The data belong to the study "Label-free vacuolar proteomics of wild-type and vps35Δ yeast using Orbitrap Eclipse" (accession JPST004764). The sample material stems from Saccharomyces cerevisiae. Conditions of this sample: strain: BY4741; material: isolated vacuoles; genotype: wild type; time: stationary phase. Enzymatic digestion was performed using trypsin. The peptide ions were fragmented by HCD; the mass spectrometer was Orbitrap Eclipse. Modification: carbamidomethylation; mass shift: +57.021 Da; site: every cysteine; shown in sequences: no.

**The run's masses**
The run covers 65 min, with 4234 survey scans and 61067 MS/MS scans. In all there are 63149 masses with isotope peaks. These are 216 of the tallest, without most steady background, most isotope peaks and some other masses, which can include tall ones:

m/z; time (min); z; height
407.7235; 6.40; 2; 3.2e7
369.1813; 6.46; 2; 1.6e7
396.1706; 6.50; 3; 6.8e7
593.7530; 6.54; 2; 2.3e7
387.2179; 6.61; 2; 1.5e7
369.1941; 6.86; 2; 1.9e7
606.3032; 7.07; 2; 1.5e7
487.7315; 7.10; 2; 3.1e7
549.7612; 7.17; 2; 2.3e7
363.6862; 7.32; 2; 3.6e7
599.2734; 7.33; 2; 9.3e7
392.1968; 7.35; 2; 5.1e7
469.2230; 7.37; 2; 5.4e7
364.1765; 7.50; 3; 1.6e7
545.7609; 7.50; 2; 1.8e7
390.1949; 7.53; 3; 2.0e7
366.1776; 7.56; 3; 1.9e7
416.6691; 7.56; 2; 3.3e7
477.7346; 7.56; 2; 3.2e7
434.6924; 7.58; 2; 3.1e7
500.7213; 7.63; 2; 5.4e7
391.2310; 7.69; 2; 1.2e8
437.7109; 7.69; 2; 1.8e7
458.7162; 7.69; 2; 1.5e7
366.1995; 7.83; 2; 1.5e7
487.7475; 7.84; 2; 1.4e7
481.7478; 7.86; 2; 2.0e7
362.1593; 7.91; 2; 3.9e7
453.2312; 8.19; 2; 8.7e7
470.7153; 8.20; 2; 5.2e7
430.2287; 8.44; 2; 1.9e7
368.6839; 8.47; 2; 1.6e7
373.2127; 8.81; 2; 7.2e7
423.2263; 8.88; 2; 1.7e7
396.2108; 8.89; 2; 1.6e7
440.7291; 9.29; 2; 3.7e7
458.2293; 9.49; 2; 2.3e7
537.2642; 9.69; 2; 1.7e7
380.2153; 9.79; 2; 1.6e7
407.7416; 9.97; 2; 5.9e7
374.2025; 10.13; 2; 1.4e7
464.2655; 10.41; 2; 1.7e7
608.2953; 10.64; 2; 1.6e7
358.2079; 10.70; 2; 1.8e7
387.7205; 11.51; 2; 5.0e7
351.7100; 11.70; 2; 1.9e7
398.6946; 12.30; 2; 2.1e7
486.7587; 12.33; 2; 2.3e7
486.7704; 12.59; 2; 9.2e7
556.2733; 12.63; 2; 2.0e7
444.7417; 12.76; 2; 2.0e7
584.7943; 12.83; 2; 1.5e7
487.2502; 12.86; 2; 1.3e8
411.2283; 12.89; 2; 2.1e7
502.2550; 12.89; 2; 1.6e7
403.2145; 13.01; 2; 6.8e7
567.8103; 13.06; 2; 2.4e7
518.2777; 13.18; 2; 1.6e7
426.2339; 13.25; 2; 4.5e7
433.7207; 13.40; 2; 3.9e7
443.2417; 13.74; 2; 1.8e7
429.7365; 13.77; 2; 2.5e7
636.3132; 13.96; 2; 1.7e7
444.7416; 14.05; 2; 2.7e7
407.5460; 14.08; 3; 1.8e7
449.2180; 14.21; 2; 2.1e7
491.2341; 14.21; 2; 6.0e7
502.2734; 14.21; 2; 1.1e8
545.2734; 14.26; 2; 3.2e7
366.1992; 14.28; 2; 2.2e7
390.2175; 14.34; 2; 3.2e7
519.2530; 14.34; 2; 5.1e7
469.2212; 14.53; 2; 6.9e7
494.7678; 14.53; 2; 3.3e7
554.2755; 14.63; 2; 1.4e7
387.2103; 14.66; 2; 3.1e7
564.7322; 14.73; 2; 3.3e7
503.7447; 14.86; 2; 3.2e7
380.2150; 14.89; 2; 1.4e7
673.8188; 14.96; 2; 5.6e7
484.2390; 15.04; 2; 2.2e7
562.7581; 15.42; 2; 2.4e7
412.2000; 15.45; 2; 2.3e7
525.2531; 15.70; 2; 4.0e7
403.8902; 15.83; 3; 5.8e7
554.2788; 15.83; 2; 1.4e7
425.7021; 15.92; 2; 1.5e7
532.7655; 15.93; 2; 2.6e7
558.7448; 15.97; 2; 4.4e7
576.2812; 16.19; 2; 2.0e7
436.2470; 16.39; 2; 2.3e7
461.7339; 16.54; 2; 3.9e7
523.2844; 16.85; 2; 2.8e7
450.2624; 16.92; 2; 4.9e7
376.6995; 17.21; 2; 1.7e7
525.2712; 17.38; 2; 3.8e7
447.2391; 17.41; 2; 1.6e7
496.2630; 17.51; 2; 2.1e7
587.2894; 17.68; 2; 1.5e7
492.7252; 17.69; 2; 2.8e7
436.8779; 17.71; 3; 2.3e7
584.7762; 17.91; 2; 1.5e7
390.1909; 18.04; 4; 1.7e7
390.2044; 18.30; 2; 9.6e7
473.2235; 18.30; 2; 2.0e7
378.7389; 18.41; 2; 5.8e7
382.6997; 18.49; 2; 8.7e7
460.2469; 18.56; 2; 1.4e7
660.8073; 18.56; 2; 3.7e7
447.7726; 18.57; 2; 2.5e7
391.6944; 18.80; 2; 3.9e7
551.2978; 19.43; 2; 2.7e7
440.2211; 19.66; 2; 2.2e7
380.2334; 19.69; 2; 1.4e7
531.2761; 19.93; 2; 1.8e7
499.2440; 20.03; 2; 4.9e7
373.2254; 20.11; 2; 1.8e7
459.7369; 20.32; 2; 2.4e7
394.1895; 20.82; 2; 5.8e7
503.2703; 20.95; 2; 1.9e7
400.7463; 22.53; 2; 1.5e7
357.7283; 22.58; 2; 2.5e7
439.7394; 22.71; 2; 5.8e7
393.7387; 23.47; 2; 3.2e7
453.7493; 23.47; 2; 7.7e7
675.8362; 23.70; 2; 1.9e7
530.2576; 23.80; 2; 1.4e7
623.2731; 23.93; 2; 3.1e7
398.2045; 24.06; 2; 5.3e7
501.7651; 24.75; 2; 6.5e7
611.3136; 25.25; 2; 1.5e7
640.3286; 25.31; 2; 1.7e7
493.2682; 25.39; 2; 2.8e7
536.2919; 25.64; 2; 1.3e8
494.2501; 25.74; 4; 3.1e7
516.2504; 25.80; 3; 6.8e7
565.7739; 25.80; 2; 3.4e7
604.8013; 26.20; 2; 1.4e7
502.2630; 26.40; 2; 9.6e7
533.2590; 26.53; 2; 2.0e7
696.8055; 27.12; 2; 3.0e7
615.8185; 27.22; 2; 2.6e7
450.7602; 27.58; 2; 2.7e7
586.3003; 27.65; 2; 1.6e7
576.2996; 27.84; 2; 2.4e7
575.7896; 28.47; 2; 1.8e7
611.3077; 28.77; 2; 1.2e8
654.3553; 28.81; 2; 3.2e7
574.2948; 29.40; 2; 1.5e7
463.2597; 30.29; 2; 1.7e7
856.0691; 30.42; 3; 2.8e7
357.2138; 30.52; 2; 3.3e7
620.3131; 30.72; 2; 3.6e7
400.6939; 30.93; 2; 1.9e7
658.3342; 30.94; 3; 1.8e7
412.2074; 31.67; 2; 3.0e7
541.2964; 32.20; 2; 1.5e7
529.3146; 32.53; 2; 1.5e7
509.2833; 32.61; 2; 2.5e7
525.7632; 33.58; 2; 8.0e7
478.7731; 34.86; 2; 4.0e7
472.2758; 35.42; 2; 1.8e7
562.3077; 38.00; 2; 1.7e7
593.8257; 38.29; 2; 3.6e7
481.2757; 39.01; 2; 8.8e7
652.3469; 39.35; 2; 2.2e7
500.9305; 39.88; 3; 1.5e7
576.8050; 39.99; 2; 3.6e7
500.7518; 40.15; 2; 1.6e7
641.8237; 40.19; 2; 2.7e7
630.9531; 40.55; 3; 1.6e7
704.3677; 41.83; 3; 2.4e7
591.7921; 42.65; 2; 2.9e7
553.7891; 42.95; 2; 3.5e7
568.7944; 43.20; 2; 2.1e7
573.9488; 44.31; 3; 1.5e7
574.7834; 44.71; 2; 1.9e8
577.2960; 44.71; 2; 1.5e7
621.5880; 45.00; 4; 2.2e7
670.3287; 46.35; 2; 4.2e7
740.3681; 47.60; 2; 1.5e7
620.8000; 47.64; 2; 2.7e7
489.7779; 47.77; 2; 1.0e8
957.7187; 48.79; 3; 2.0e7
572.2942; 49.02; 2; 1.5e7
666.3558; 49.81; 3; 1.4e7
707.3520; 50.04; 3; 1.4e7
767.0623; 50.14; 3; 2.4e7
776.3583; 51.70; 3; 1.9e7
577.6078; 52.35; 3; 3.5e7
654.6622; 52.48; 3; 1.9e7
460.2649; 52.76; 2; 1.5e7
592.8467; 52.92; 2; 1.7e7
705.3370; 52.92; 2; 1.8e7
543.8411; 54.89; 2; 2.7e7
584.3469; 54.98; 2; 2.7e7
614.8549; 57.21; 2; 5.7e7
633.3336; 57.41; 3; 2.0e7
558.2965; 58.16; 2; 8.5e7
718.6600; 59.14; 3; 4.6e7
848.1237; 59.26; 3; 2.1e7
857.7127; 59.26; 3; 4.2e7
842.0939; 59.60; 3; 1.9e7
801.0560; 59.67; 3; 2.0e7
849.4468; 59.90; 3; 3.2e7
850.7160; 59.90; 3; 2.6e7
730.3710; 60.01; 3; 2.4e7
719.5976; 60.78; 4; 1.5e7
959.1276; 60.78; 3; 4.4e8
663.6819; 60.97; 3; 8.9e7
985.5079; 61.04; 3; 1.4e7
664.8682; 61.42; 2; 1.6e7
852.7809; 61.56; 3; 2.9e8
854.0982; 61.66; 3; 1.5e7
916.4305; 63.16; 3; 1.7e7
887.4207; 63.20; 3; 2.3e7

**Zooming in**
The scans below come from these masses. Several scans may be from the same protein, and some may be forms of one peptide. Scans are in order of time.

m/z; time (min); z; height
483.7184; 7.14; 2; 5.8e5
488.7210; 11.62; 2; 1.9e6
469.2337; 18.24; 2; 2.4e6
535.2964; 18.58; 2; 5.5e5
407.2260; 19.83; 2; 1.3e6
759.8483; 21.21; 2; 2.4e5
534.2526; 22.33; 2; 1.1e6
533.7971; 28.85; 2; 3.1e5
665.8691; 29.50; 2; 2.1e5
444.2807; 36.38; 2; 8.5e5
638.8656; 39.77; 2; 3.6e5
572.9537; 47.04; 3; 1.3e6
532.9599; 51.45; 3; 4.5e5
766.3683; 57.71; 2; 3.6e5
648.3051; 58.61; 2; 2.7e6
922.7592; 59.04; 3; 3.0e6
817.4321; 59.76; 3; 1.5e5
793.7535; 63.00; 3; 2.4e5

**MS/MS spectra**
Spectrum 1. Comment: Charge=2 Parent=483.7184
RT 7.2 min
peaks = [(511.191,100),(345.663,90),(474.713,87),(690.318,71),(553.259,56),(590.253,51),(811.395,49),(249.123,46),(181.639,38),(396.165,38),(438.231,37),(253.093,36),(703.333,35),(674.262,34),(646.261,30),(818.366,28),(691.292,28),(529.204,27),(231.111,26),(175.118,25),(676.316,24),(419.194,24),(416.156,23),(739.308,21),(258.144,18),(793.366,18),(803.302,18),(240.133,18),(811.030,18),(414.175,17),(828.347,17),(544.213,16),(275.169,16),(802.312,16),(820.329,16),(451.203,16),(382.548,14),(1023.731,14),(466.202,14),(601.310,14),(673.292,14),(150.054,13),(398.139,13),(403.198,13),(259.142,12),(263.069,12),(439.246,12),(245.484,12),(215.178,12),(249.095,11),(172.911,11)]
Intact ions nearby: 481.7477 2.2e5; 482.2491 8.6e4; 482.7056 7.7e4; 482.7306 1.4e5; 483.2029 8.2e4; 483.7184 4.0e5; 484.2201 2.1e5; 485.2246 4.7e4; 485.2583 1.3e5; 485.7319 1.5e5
Labelled peaks: [(275.169, "y2 +QK"), (438.231, "y3 +Y"), (553.259, "y4 +D"), (690.318, "y5 +H"), (345.663, "y5(2+)"), (419.194, "y6(2+) +F"), (414.175, "b3 +EFH"), (529.204, "b4 +D"), (820.329, "b6 +YQ"), (258.144, "y2-NH3"), (673.292, "y5-NH3"), (396.165, "b3-H2O"), (511.191, "b4-H2O"), (674.262, "b5-H2O"), (802.312, "b6-H2O"), (803.302, "b6-NH3"), (249.123, "a2"), (474.713, "precursor-H2O(2+)"), (253.093, "int HD"), (416.156, "int HDY"), (544.213, "int HDYQ")]
Best hit: EFHDYQK (0.99)

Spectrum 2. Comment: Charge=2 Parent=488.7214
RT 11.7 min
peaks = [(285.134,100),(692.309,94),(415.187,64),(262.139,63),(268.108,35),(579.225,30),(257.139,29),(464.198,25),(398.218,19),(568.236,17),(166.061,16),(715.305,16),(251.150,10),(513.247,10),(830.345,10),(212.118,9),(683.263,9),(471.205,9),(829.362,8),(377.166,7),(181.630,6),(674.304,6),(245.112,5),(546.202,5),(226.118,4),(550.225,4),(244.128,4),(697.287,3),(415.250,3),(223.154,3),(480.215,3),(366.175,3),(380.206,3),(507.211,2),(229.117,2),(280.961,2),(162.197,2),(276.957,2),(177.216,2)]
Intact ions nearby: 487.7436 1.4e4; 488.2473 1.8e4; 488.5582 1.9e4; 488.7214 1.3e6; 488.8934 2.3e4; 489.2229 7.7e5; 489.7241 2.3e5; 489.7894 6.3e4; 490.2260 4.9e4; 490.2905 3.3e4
Labelled peaks: [(262.139, "y2 +DK"), (377.166, "y3 +D"), (464.198, "y4 +S"), (579.225, "y5 +D"), (692.309, "y6 +L"), (829.362, "y7 +H"), (415.187, "y7(2+)"), (285.134, "b2 +FH"), (398.218, "b3 +L"), (513.247, "b4 +D"), (715.305, "b6 +SD"), (244.128, "y2-H2O"), (245.112, "y2-NH3"), (674.304, "y6-H2O"), (380.206, "b3-H2O"), (697.287, "b6-H2O"), (257.139, "a2"), (223.154, "int HL-CO"), (229.117, "int LD"), (251.150, "int HL"), (366.175, "int HLD")]
Best hit: FHLDSDDK (0.99)

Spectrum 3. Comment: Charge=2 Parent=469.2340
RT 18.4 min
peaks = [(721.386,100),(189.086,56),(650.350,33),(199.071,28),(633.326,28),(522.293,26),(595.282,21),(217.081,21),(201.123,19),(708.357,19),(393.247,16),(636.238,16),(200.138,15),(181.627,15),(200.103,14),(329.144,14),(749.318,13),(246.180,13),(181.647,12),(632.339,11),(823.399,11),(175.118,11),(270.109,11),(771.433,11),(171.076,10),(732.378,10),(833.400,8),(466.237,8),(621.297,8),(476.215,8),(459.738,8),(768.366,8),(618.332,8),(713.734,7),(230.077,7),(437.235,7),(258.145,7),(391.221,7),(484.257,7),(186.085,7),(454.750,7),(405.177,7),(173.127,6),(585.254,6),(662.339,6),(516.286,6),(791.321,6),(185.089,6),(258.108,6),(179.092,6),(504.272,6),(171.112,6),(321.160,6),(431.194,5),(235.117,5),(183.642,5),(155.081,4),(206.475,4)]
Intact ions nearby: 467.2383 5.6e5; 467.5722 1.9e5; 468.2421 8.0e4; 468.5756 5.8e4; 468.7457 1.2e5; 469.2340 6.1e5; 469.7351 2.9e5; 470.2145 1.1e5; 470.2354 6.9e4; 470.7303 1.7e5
Labelled peaks: [(246.180, "y2 +VK"), (393.247, "y3 +F"), (522.293, "y4 +E"), (650.350, "y5 +Q"), (721.386, "y6 +A"), (217.081, "b2 +DT"), (632.339, "y5-H2O"), (633.326, "y5-NH3"), (199.071, "b2-H2O"), (270.109, "b3-H2O"), (189.086, "a2"), (200.103, "int AQ"), (258.108, "int QE"), (329.144, "int AQE"), (405.177, "int QEF"), (476.215, "int AQEF")]
Best hit: DTAQEFVK (0.99)

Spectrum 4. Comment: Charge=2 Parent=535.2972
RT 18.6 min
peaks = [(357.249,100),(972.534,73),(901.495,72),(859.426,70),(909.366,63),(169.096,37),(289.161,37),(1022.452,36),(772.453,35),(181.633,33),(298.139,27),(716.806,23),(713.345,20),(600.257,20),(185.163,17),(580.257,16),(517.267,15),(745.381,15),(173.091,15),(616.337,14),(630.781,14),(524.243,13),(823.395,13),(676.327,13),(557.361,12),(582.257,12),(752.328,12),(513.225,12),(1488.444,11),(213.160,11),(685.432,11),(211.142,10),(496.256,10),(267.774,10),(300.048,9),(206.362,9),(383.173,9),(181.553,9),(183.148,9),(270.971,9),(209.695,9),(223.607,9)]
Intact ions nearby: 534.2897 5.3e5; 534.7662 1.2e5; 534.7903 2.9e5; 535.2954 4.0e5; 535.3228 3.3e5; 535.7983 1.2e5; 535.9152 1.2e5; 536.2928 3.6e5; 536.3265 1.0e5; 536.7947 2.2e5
Labelled peaks: [(357.249, "y3 +PIK"), (557.361, "y5 +SI"), (772.453, "y7 +SQ"), (901.495, "y8 +E"), (972.534, "y9 +A"), (169.096, "b2 +PA"), (298.139, "b3 +E"), (513.225, "b5 +SQ"), (600.257, "b6 +S"), (713.345, "b7 +I"), (183.148, "int IP-CO"), (211.142, "int IP")]
Best hit: PAESQSIPIK (0.99)

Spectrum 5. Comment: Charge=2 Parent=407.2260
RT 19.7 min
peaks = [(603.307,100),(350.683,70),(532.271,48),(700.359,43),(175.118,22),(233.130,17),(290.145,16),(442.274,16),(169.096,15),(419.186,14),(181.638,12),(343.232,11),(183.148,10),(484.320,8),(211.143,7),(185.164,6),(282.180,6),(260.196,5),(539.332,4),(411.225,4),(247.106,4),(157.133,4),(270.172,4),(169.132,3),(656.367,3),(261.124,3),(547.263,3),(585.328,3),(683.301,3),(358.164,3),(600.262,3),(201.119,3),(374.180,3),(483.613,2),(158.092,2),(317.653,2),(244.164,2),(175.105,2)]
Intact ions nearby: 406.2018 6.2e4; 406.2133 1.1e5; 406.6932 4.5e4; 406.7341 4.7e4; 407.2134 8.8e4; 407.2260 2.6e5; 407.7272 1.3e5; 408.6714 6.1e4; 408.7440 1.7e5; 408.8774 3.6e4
Labelled peaks: [(175.118, "y1 +R"), (290.145, "y2 +D"), (419.186, "y3 +E"), (532.271, "y4 +L"), (603.307, "y5 +A"), (700.359, "y6 +P"), (350.683, "y6(2+)"), (211.143, "b2 +LP"), (282.180, "b3 +A"), (158.092, "y1-NH3"), (183.148, "a2"), (169.096, "int PA"), (411.225, "int PALE")]
Best hit: LPALEDR (0.99)

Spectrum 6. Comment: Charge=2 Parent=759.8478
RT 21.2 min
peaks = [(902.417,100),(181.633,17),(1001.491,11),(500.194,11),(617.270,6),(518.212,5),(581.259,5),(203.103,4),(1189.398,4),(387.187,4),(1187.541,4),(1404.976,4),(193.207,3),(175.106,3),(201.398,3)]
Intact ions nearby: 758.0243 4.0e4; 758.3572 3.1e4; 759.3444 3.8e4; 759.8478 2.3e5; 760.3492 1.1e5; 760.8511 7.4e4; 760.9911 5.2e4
Labelled peaks: [(902.417, "y8"), (1001.491, "y9 +V"), (1187.541, "y11 +DA"), (203.103, "b2 +TT"), (518.212, "b5 +EDA"), (617.270, "b6 +V"), (500.194, "b5-H2O"), (175.106, "a2")]
Best hit: TTEDAVPGTDEEVR (0.90)

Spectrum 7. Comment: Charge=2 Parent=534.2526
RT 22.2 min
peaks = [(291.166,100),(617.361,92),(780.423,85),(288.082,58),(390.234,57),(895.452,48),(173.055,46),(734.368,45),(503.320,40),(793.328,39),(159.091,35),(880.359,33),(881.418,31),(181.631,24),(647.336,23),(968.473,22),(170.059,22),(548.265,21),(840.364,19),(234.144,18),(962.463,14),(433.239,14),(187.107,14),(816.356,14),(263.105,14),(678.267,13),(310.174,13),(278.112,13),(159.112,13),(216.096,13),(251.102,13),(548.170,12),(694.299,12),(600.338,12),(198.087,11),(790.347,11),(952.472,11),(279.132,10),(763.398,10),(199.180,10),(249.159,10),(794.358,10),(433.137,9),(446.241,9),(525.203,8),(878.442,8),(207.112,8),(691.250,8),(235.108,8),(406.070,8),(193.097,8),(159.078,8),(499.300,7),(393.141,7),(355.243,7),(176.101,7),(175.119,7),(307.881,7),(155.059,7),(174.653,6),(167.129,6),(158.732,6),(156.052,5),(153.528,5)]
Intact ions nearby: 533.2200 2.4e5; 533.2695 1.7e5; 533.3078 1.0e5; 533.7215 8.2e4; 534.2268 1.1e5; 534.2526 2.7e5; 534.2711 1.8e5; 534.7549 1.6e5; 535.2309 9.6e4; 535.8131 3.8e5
Labelled peaks: [(234.144, "y2 +SK"), (291.166, "y3 +G"), (390.234, "y4 +V"), (503.320, "y5 +L"), (617.361, "y6 +N"), (780.423, "y7 +Y"), (895.452, "y8 +D"), (952.472, "y9 +G"), (173.055, "b2 +DG"), (288.082, "b3 +D"), (678.267, "b6 +YNL"), (600.338, "y6-NH3"), (763.398, "y7-NH3"), (433.137, "b4-H2O"), (816.356, "b8-H2O"), (278.112, "int YN"), (393.141, "int DYN")]
Best hit: DGDYNLVGSK (0.99)

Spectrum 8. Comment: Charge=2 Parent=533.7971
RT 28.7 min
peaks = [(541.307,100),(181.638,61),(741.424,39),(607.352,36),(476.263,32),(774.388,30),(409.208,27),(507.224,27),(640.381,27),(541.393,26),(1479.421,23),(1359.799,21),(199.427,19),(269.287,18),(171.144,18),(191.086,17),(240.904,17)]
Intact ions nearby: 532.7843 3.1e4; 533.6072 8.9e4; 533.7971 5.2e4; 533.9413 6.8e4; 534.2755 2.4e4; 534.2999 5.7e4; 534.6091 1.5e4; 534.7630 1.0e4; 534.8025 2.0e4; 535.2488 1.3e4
Labelled peaks: [(541.307, "y5"), (640.381, "y6 +V"), (741.424, "y7 +T"), (409.208, "b4-H2O")]
Best hit: DPITVPAPTR (0.90)

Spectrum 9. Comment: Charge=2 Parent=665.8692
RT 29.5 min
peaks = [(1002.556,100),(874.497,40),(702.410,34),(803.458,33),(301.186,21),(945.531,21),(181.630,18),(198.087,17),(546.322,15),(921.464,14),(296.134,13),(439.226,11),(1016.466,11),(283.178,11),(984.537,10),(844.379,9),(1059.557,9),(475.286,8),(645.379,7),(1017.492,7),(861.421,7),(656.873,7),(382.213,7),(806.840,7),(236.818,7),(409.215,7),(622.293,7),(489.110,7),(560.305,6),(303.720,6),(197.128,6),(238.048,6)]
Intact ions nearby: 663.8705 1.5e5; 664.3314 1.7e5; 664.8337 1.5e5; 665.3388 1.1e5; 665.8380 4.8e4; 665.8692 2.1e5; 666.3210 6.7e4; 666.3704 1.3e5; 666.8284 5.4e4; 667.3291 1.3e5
Labelled peaks: [(475.286, "y5"), (546.322, "y6 +A"), (702.410, "y8 +GV"), (803.458, "y9 +T"), (874.497, "y10 +A"), (945.531, "y11 +A"), (1002.556, "y12 +G"), (984.537, "y12-H2O"), (198.087, "b3-H2O"), (439.226, "b6-H2O")]
Best hit: GTGIGAATGVATGGLK (0.90)

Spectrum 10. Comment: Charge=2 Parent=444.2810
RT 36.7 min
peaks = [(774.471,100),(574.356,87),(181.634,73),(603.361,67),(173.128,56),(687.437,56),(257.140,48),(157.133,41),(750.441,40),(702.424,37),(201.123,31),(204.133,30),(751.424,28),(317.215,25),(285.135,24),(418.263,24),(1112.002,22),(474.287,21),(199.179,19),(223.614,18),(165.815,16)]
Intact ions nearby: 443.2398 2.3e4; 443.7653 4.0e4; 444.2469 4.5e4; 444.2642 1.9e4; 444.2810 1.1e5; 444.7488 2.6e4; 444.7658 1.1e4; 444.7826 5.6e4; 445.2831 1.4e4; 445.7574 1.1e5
Labelled peaks: [(204.133, "y2 +GK"), (317.215, "y3 +L"), (418.263, "y4 +T"), (574.356, "y6 +GV"), (687.437, "y7 +L"), (774.471, "y8 +S"), (201.123, "b2 +IS"), (173.128, "a2")]
Best hit: ISLGVTLGK (0.99)

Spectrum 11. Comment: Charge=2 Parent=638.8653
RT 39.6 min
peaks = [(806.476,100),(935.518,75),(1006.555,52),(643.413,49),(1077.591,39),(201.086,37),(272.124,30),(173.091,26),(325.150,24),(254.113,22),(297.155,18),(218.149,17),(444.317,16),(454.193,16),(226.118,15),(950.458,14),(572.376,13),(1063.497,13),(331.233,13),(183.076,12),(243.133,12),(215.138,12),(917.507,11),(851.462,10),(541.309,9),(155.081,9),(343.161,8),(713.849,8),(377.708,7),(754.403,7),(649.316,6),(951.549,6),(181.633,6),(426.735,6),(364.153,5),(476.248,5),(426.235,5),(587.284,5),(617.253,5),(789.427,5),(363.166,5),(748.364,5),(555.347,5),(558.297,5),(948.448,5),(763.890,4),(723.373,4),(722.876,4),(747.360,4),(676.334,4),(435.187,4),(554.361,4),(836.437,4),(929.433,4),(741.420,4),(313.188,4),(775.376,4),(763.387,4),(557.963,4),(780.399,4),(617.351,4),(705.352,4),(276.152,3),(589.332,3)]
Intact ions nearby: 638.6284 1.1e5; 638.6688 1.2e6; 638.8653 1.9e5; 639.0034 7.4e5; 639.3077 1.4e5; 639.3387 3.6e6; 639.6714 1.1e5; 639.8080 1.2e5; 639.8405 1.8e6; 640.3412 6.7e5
Labelled peaks: [(541.309, "y5"), (741.420, "y7 +TV"), (951.549, "y9 +PI")]
Best hit: IPDPITVPAPTR (0.35); else anything else (0.65)

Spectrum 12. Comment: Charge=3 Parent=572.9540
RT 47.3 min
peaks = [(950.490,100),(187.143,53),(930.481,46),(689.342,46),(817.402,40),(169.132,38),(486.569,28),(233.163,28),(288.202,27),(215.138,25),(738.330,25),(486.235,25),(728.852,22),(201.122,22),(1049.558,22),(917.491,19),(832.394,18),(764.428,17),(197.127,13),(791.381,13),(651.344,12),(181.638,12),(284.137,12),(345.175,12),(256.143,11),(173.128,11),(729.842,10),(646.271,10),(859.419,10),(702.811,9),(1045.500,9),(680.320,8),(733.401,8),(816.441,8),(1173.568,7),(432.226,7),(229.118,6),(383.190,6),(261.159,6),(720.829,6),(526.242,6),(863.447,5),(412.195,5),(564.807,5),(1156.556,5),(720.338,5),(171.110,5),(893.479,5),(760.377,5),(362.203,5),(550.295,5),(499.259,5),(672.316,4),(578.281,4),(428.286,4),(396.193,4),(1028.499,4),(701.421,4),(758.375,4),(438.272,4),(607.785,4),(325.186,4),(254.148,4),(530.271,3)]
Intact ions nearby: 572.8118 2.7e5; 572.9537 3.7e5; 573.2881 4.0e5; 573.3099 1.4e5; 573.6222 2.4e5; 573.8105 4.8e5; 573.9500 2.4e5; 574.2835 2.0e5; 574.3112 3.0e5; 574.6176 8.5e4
Labelled peaks: [(362.203, "y4"), (499.259, "y5 +H"), (832.394, "y8 +GEF"), (1045.500, "y10 +NV"), (1173.568, "y11 +Q"), (680.320, "y12(2+) +W"), (728.852, "y13(2+) +P"), (486.235, "y13(3+)"), (261.159, "b2 +LF"), (345.175, "y4-NH3"), (578.281, "y11-H2O(2+)"), (720.338, "y13-NH3(2+)"), (233.163, "a2"), (486.569, "y13(3+)+i")]
Best hit: LFPWQNVGEFHASGK (0.90)

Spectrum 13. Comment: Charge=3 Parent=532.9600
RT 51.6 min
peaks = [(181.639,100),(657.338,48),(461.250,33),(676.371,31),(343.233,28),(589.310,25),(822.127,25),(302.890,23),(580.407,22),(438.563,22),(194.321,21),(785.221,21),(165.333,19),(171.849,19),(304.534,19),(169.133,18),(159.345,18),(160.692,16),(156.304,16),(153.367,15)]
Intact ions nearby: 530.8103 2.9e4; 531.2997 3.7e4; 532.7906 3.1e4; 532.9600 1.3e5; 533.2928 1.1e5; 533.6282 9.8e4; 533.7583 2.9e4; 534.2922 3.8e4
Labelled peaks: [(343.233, "y3 +PVK"), (676.371, "y5 +WF"), (657.338, "y10(2+)"), (438.563, "y10(3+)"), (461.250, "b8(2+)")]
Best hit: GILHYSLHWFPVK (0.90)

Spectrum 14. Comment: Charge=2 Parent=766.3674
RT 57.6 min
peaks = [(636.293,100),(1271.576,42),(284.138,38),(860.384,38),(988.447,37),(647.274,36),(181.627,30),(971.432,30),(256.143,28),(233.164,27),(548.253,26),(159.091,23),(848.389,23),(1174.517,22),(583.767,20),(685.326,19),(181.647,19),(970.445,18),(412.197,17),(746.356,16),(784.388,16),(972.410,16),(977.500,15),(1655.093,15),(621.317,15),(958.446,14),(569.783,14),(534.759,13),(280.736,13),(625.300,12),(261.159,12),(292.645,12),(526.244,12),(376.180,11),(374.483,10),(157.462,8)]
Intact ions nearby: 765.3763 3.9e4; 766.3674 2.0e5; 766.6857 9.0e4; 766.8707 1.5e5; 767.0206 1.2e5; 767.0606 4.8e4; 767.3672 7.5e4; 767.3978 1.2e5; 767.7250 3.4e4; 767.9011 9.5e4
Compared with scan 12, this peptide measures about 185.12 Da lighter. Shared peaks include scan 12's b2. Moved by the same mass, divided by the ion's charge: scan 12's y8 to 647.274 (y6 here), y10 to 860.384 (y8 here), y11 to 988.447 (y9 here), y13(2+) to 636.293 (y11(2+) here).
Labelled peaks: [(647.274, "y6"), (746.356, "y7 +V"), (860.384, "y8 +N"), (988.447, "y9 +Q"), (1174.517, "y10 +W"), (1271.576, "y11 +P"), (636.293, "y11(2+)"), (261.159, "b2 +LF"), (970.445, "y9-H2O"), (971.432, "y9-NH3"), (233.164, "a2"), (256.143, "int PW-CO"), (284.138, "int PW"), (412.197, "int PWQ"), (159.091, "imm W")]
Best hit: LFPWQNVGEFHAS (0.99)

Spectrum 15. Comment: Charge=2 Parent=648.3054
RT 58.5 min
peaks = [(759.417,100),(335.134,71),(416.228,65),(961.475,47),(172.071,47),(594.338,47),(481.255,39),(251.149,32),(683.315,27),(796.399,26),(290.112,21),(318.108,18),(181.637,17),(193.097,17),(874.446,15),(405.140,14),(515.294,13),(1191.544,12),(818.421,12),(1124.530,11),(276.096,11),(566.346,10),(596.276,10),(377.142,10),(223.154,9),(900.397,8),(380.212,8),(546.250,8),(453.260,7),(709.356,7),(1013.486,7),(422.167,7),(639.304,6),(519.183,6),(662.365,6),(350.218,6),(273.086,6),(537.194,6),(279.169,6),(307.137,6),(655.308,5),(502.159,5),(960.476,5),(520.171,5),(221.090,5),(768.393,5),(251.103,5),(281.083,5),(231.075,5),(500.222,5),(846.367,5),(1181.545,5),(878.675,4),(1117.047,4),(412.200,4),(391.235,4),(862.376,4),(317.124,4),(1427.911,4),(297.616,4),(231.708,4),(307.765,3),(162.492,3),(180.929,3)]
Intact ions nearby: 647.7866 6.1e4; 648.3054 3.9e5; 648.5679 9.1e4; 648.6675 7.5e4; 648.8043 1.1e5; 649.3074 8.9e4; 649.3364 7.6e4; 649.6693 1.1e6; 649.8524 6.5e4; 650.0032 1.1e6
Labelled peaks: [(279.169, "y2 +IF"), (416.228, "y3 +H"), (515.294, "y4 +V"), (662.365, "y5 +F"), (759.417, "y6 +P"), (380.212, "y6(2+)"), (874.446, "y7 +D"), (961.475, "y8 +S"), (1124.530, "y9 +Y"), (172.071, "b2 +NG"), (335.134, "b3 +Y"), (422.167, "b4 +S"), (537.194, "b5 +D"), (317.124, "b3-H2O"), (318.108, "b3-NH3"), (405.140, "b4-NH3"), (519.183, "b5-H2O"), (520.171, "b5-NH3"), (862.376, "b8-H2O"), (500.222, "b9-H2O(2+)"), (307.137, "a3"), (639.304, "precursor-H2O(2+)"), (193.097, "int GY-CO"), (221.090, "int GY"), (223.154, "int HI-CO"), (251.103, "int YS"), (251.149, "int HI"), (350.218, "int VHI"), (481.255, "int PFVH"), (594.338, "int PFVHI")]
Best hit: NGYSDPFVHIF (0.99)

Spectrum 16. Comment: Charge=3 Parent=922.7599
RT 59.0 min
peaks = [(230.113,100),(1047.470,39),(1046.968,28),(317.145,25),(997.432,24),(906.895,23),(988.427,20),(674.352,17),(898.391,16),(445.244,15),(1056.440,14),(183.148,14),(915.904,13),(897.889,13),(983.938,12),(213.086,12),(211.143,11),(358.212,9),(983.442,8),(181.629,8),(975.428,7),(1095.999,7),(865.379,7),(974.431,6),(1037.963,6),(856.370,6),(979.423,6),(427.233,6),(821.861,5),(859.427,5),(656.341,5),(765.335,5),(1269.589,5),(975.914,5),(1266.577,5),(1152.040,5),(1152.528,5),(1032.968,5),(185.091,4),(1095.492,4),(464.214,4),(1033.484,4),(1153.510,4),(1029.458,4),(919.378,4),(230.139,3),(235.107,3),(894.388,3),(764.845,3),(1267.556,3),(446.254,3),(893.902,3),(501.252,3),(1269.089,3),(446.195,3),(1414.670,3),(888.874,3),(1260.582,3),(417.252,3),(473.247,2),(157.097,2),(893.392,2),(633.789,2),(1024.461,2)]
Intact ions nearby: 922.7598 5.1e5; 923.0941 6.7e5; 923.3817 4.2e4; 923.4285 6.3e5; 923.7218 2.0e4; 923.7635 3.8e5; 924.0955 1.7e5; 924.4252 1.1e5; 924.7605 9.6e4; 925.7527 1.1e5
Labelled peaks: [(230.113, "y2 +PN"), (317.145, "y3 +S"), (464.214, "y4 +F"), (674.352, "y6 +PI"), (501.252, "b4"), (919.378, "b8"), (1056.440, "b9 +H"), (1153.510, "b10 +P"), (1266.577, "b11 +I"), (633.789, "b11(2+)"), (764.845, "b13(2+) +FD"), (821.861, "b14(2+) +N"), (865.379, "b15(2+) +S"), (915.904, "b16(2+) +T"), (997.432, "b17(2+) +Y"), (1046.968, "b18(2+) +V"), (1095.492, "b19(2+) +P"), (1152.040, "b20(2+) +I"), (1269.089, "b22(2+) +FS"), (213.086, "y2-NH3"), (656.341, "y6-H2O"), (856.370, "b15-H2O(2+)"), (906.895, "b16-H2O(2+)"), (988.427, "b17-H2O(2+)"), (1037.963, "b18-H2O(2+)"), (1260.582, "b22-NH3(2+)"), (157.097, "int SP-CO"), (183.148, "int PI-CO"), (185.091, "int SP"), (211.143, "int PI"), (235.107, "int FS"), (358.212, "int PIF"), (445.244, "int PIFS"), (1047.470, "b18(2+)+i"), (1095.999, "b19(2+)+i"), (1269.589, "b22(2+)+i")]
Best hit: SIYHSDTDHPIFDNSTYVPIFSPN (0.99)

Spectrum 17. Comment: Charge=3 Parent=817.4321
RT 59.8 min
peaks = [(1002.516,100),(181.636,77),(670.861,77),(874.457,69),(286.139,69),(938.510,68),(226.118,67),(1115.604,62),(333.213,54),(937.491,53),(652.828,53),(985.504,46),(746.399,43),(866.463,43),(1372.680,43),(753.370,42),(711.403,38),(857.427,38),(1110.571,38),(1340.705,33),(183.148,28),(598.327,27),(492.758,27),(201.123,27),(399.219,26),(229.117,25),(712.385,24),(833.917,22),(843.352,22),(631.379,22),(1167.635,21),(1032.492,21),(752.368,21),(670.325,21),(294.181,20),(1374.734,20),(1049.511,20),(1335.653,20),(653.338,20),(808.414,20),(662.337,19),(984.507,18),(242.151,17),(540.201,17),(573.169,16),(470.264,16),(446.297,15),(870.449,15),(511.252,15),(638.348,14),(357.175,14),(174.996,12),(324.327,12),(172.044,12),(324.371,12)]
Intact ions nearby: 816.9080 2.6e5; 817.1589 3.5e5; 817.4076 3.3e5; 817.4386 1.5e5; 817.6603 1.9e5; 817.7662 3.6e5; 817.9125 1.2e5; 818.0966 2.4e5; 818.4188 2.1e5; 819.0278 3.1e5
Labelled peaks: [(333.213, "y3 +SVK"), (446.297, "y4 +I"), (631.379, "y6 +GQ"), (746.399, "y7 +D"), (874.457, "y8 +Q"), (1002.516, "y9 +Q"), (1115.604, "y10 +I"), (1340.705, "y12 +PQ"), (670.861, "y12(2+)"), (870.449, "y16(2+)"), (229.117, "b2 +DL"), (286.139, "b3 +G"), (399.219, "b4 +I"), (470.264, "b5 +A"), (598.327, "b6 +Q"), (711.403, "b7 +I"), (1110.571, "b11"), (857.427, "y8-NH3"), (984.507, "y9-H2O"), (985.504, "y9-NH3"), (492.758, "y9-H2O(2+)"), (662.337, "y12-NH3(2+)"), (808.414, "b8-NH3"), (201.123, "a2"), (226.118, "int PQ"), (242.151, "int QI")]
Best hit: DLGIAQINLGDPQIQQDGQISVK (0.99)

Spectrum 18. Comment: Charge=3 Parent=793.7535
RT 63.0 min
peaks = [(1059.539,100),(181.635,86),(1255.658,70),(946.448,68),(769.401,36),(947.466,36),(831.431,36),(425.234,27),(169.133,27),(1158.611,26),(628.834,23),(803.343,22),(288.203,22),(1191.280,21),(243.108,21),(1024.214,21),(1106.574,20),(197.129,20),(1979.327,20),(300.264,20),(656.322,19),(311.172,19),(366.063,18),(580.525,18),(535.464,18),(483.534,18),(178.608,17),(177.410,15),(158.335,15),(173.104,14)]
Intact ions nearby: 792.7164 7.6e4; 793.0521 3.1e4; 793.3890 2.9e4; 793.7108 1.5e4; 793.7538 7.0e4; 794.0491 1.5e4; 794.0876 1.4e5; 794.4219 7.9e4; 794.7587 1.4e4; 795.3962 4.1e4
Labelled peaks: [(288.203, "y2 +LR"), (831.431, "y7"), (946.448, "y8 +D"), (1059.539, "y9 +L"), (1158.611, "y10 +V"), (1255.658, "y11 +P"), (656.322, "b6"), (769.401, "b7 +L"), (1106.574, "b10-H2O"), (169.133, "int PV-CO"), (197.129, "int PV"), (243.108, "int QN"), (311.172, "int NPV"), (425.234, "int PVLD")]
Best hit: QLDLADLLQNPVLDNQTAELR (0.90)

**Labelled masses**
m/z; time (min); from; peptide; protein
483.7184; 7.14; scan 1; EFHDYQK; TCB3
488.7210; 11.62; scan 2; FHLDSDDK; TCB3
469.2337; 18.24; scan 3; DTAQEFVK; TCB3
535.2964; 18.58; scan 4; PAESQSIPIK; RTN2
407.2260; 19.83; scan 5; LPALEDR; RTN2
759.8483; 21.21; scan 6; TTEDAVPGTDEEVR; TCB3
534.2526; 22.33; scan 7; DGDYNLVGSK; RTN2
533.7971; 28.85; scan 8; DPITVPAPTR; RTN2
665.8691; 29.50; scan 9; GTGIGAATGVATGGLK; TCB3
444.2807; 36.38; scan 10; ISLGVTLGK; TCB3
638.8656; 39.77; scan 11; IPDPITVPAPTR (only a guess); RTN2, if the peptide is right
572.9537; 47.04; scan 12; LFPWQNVGEFHASGK; TCB3
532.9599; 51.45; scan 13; GILHYSLHWFPVK; TCB3
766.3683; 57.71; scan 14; LFPWQNVGEFHAS; TCB3
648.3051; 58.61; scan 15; NGYSDPFVHIF; TCB3
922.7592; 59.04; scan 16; SIYHSDTDHPIFDNSTYVPIFSPN; TCB3
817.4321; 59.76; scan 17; DLGIAQINLGDPQIQQDGQISVK; TCB3
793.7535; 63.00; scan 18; QLDLADLLQNPVLDNQTAELR; TCB3

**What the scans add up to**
- Scans 1, 2, 3, 6, 9, 10, 12, 13, 14, 15, 16, 17 and 18: 13 peptides of Tricalbin-3 (TCB3, Q03640). These scans cover residues 162-184, 375-383, 520-533, 580-600, 607-619, 758-765, 835-858, 864-870, 1152-1162, 1284-1299 and 1491-1513 of its 1545 residues.
- Scans 4, 5, 7 and 8: 4 peptides of Reticulon-like protein 2 (RTN2, Q12443). These scans cover residues 118-124, 338-347, 351-360 and 365-374 of its 393 residues. Scan 11 may belong here too.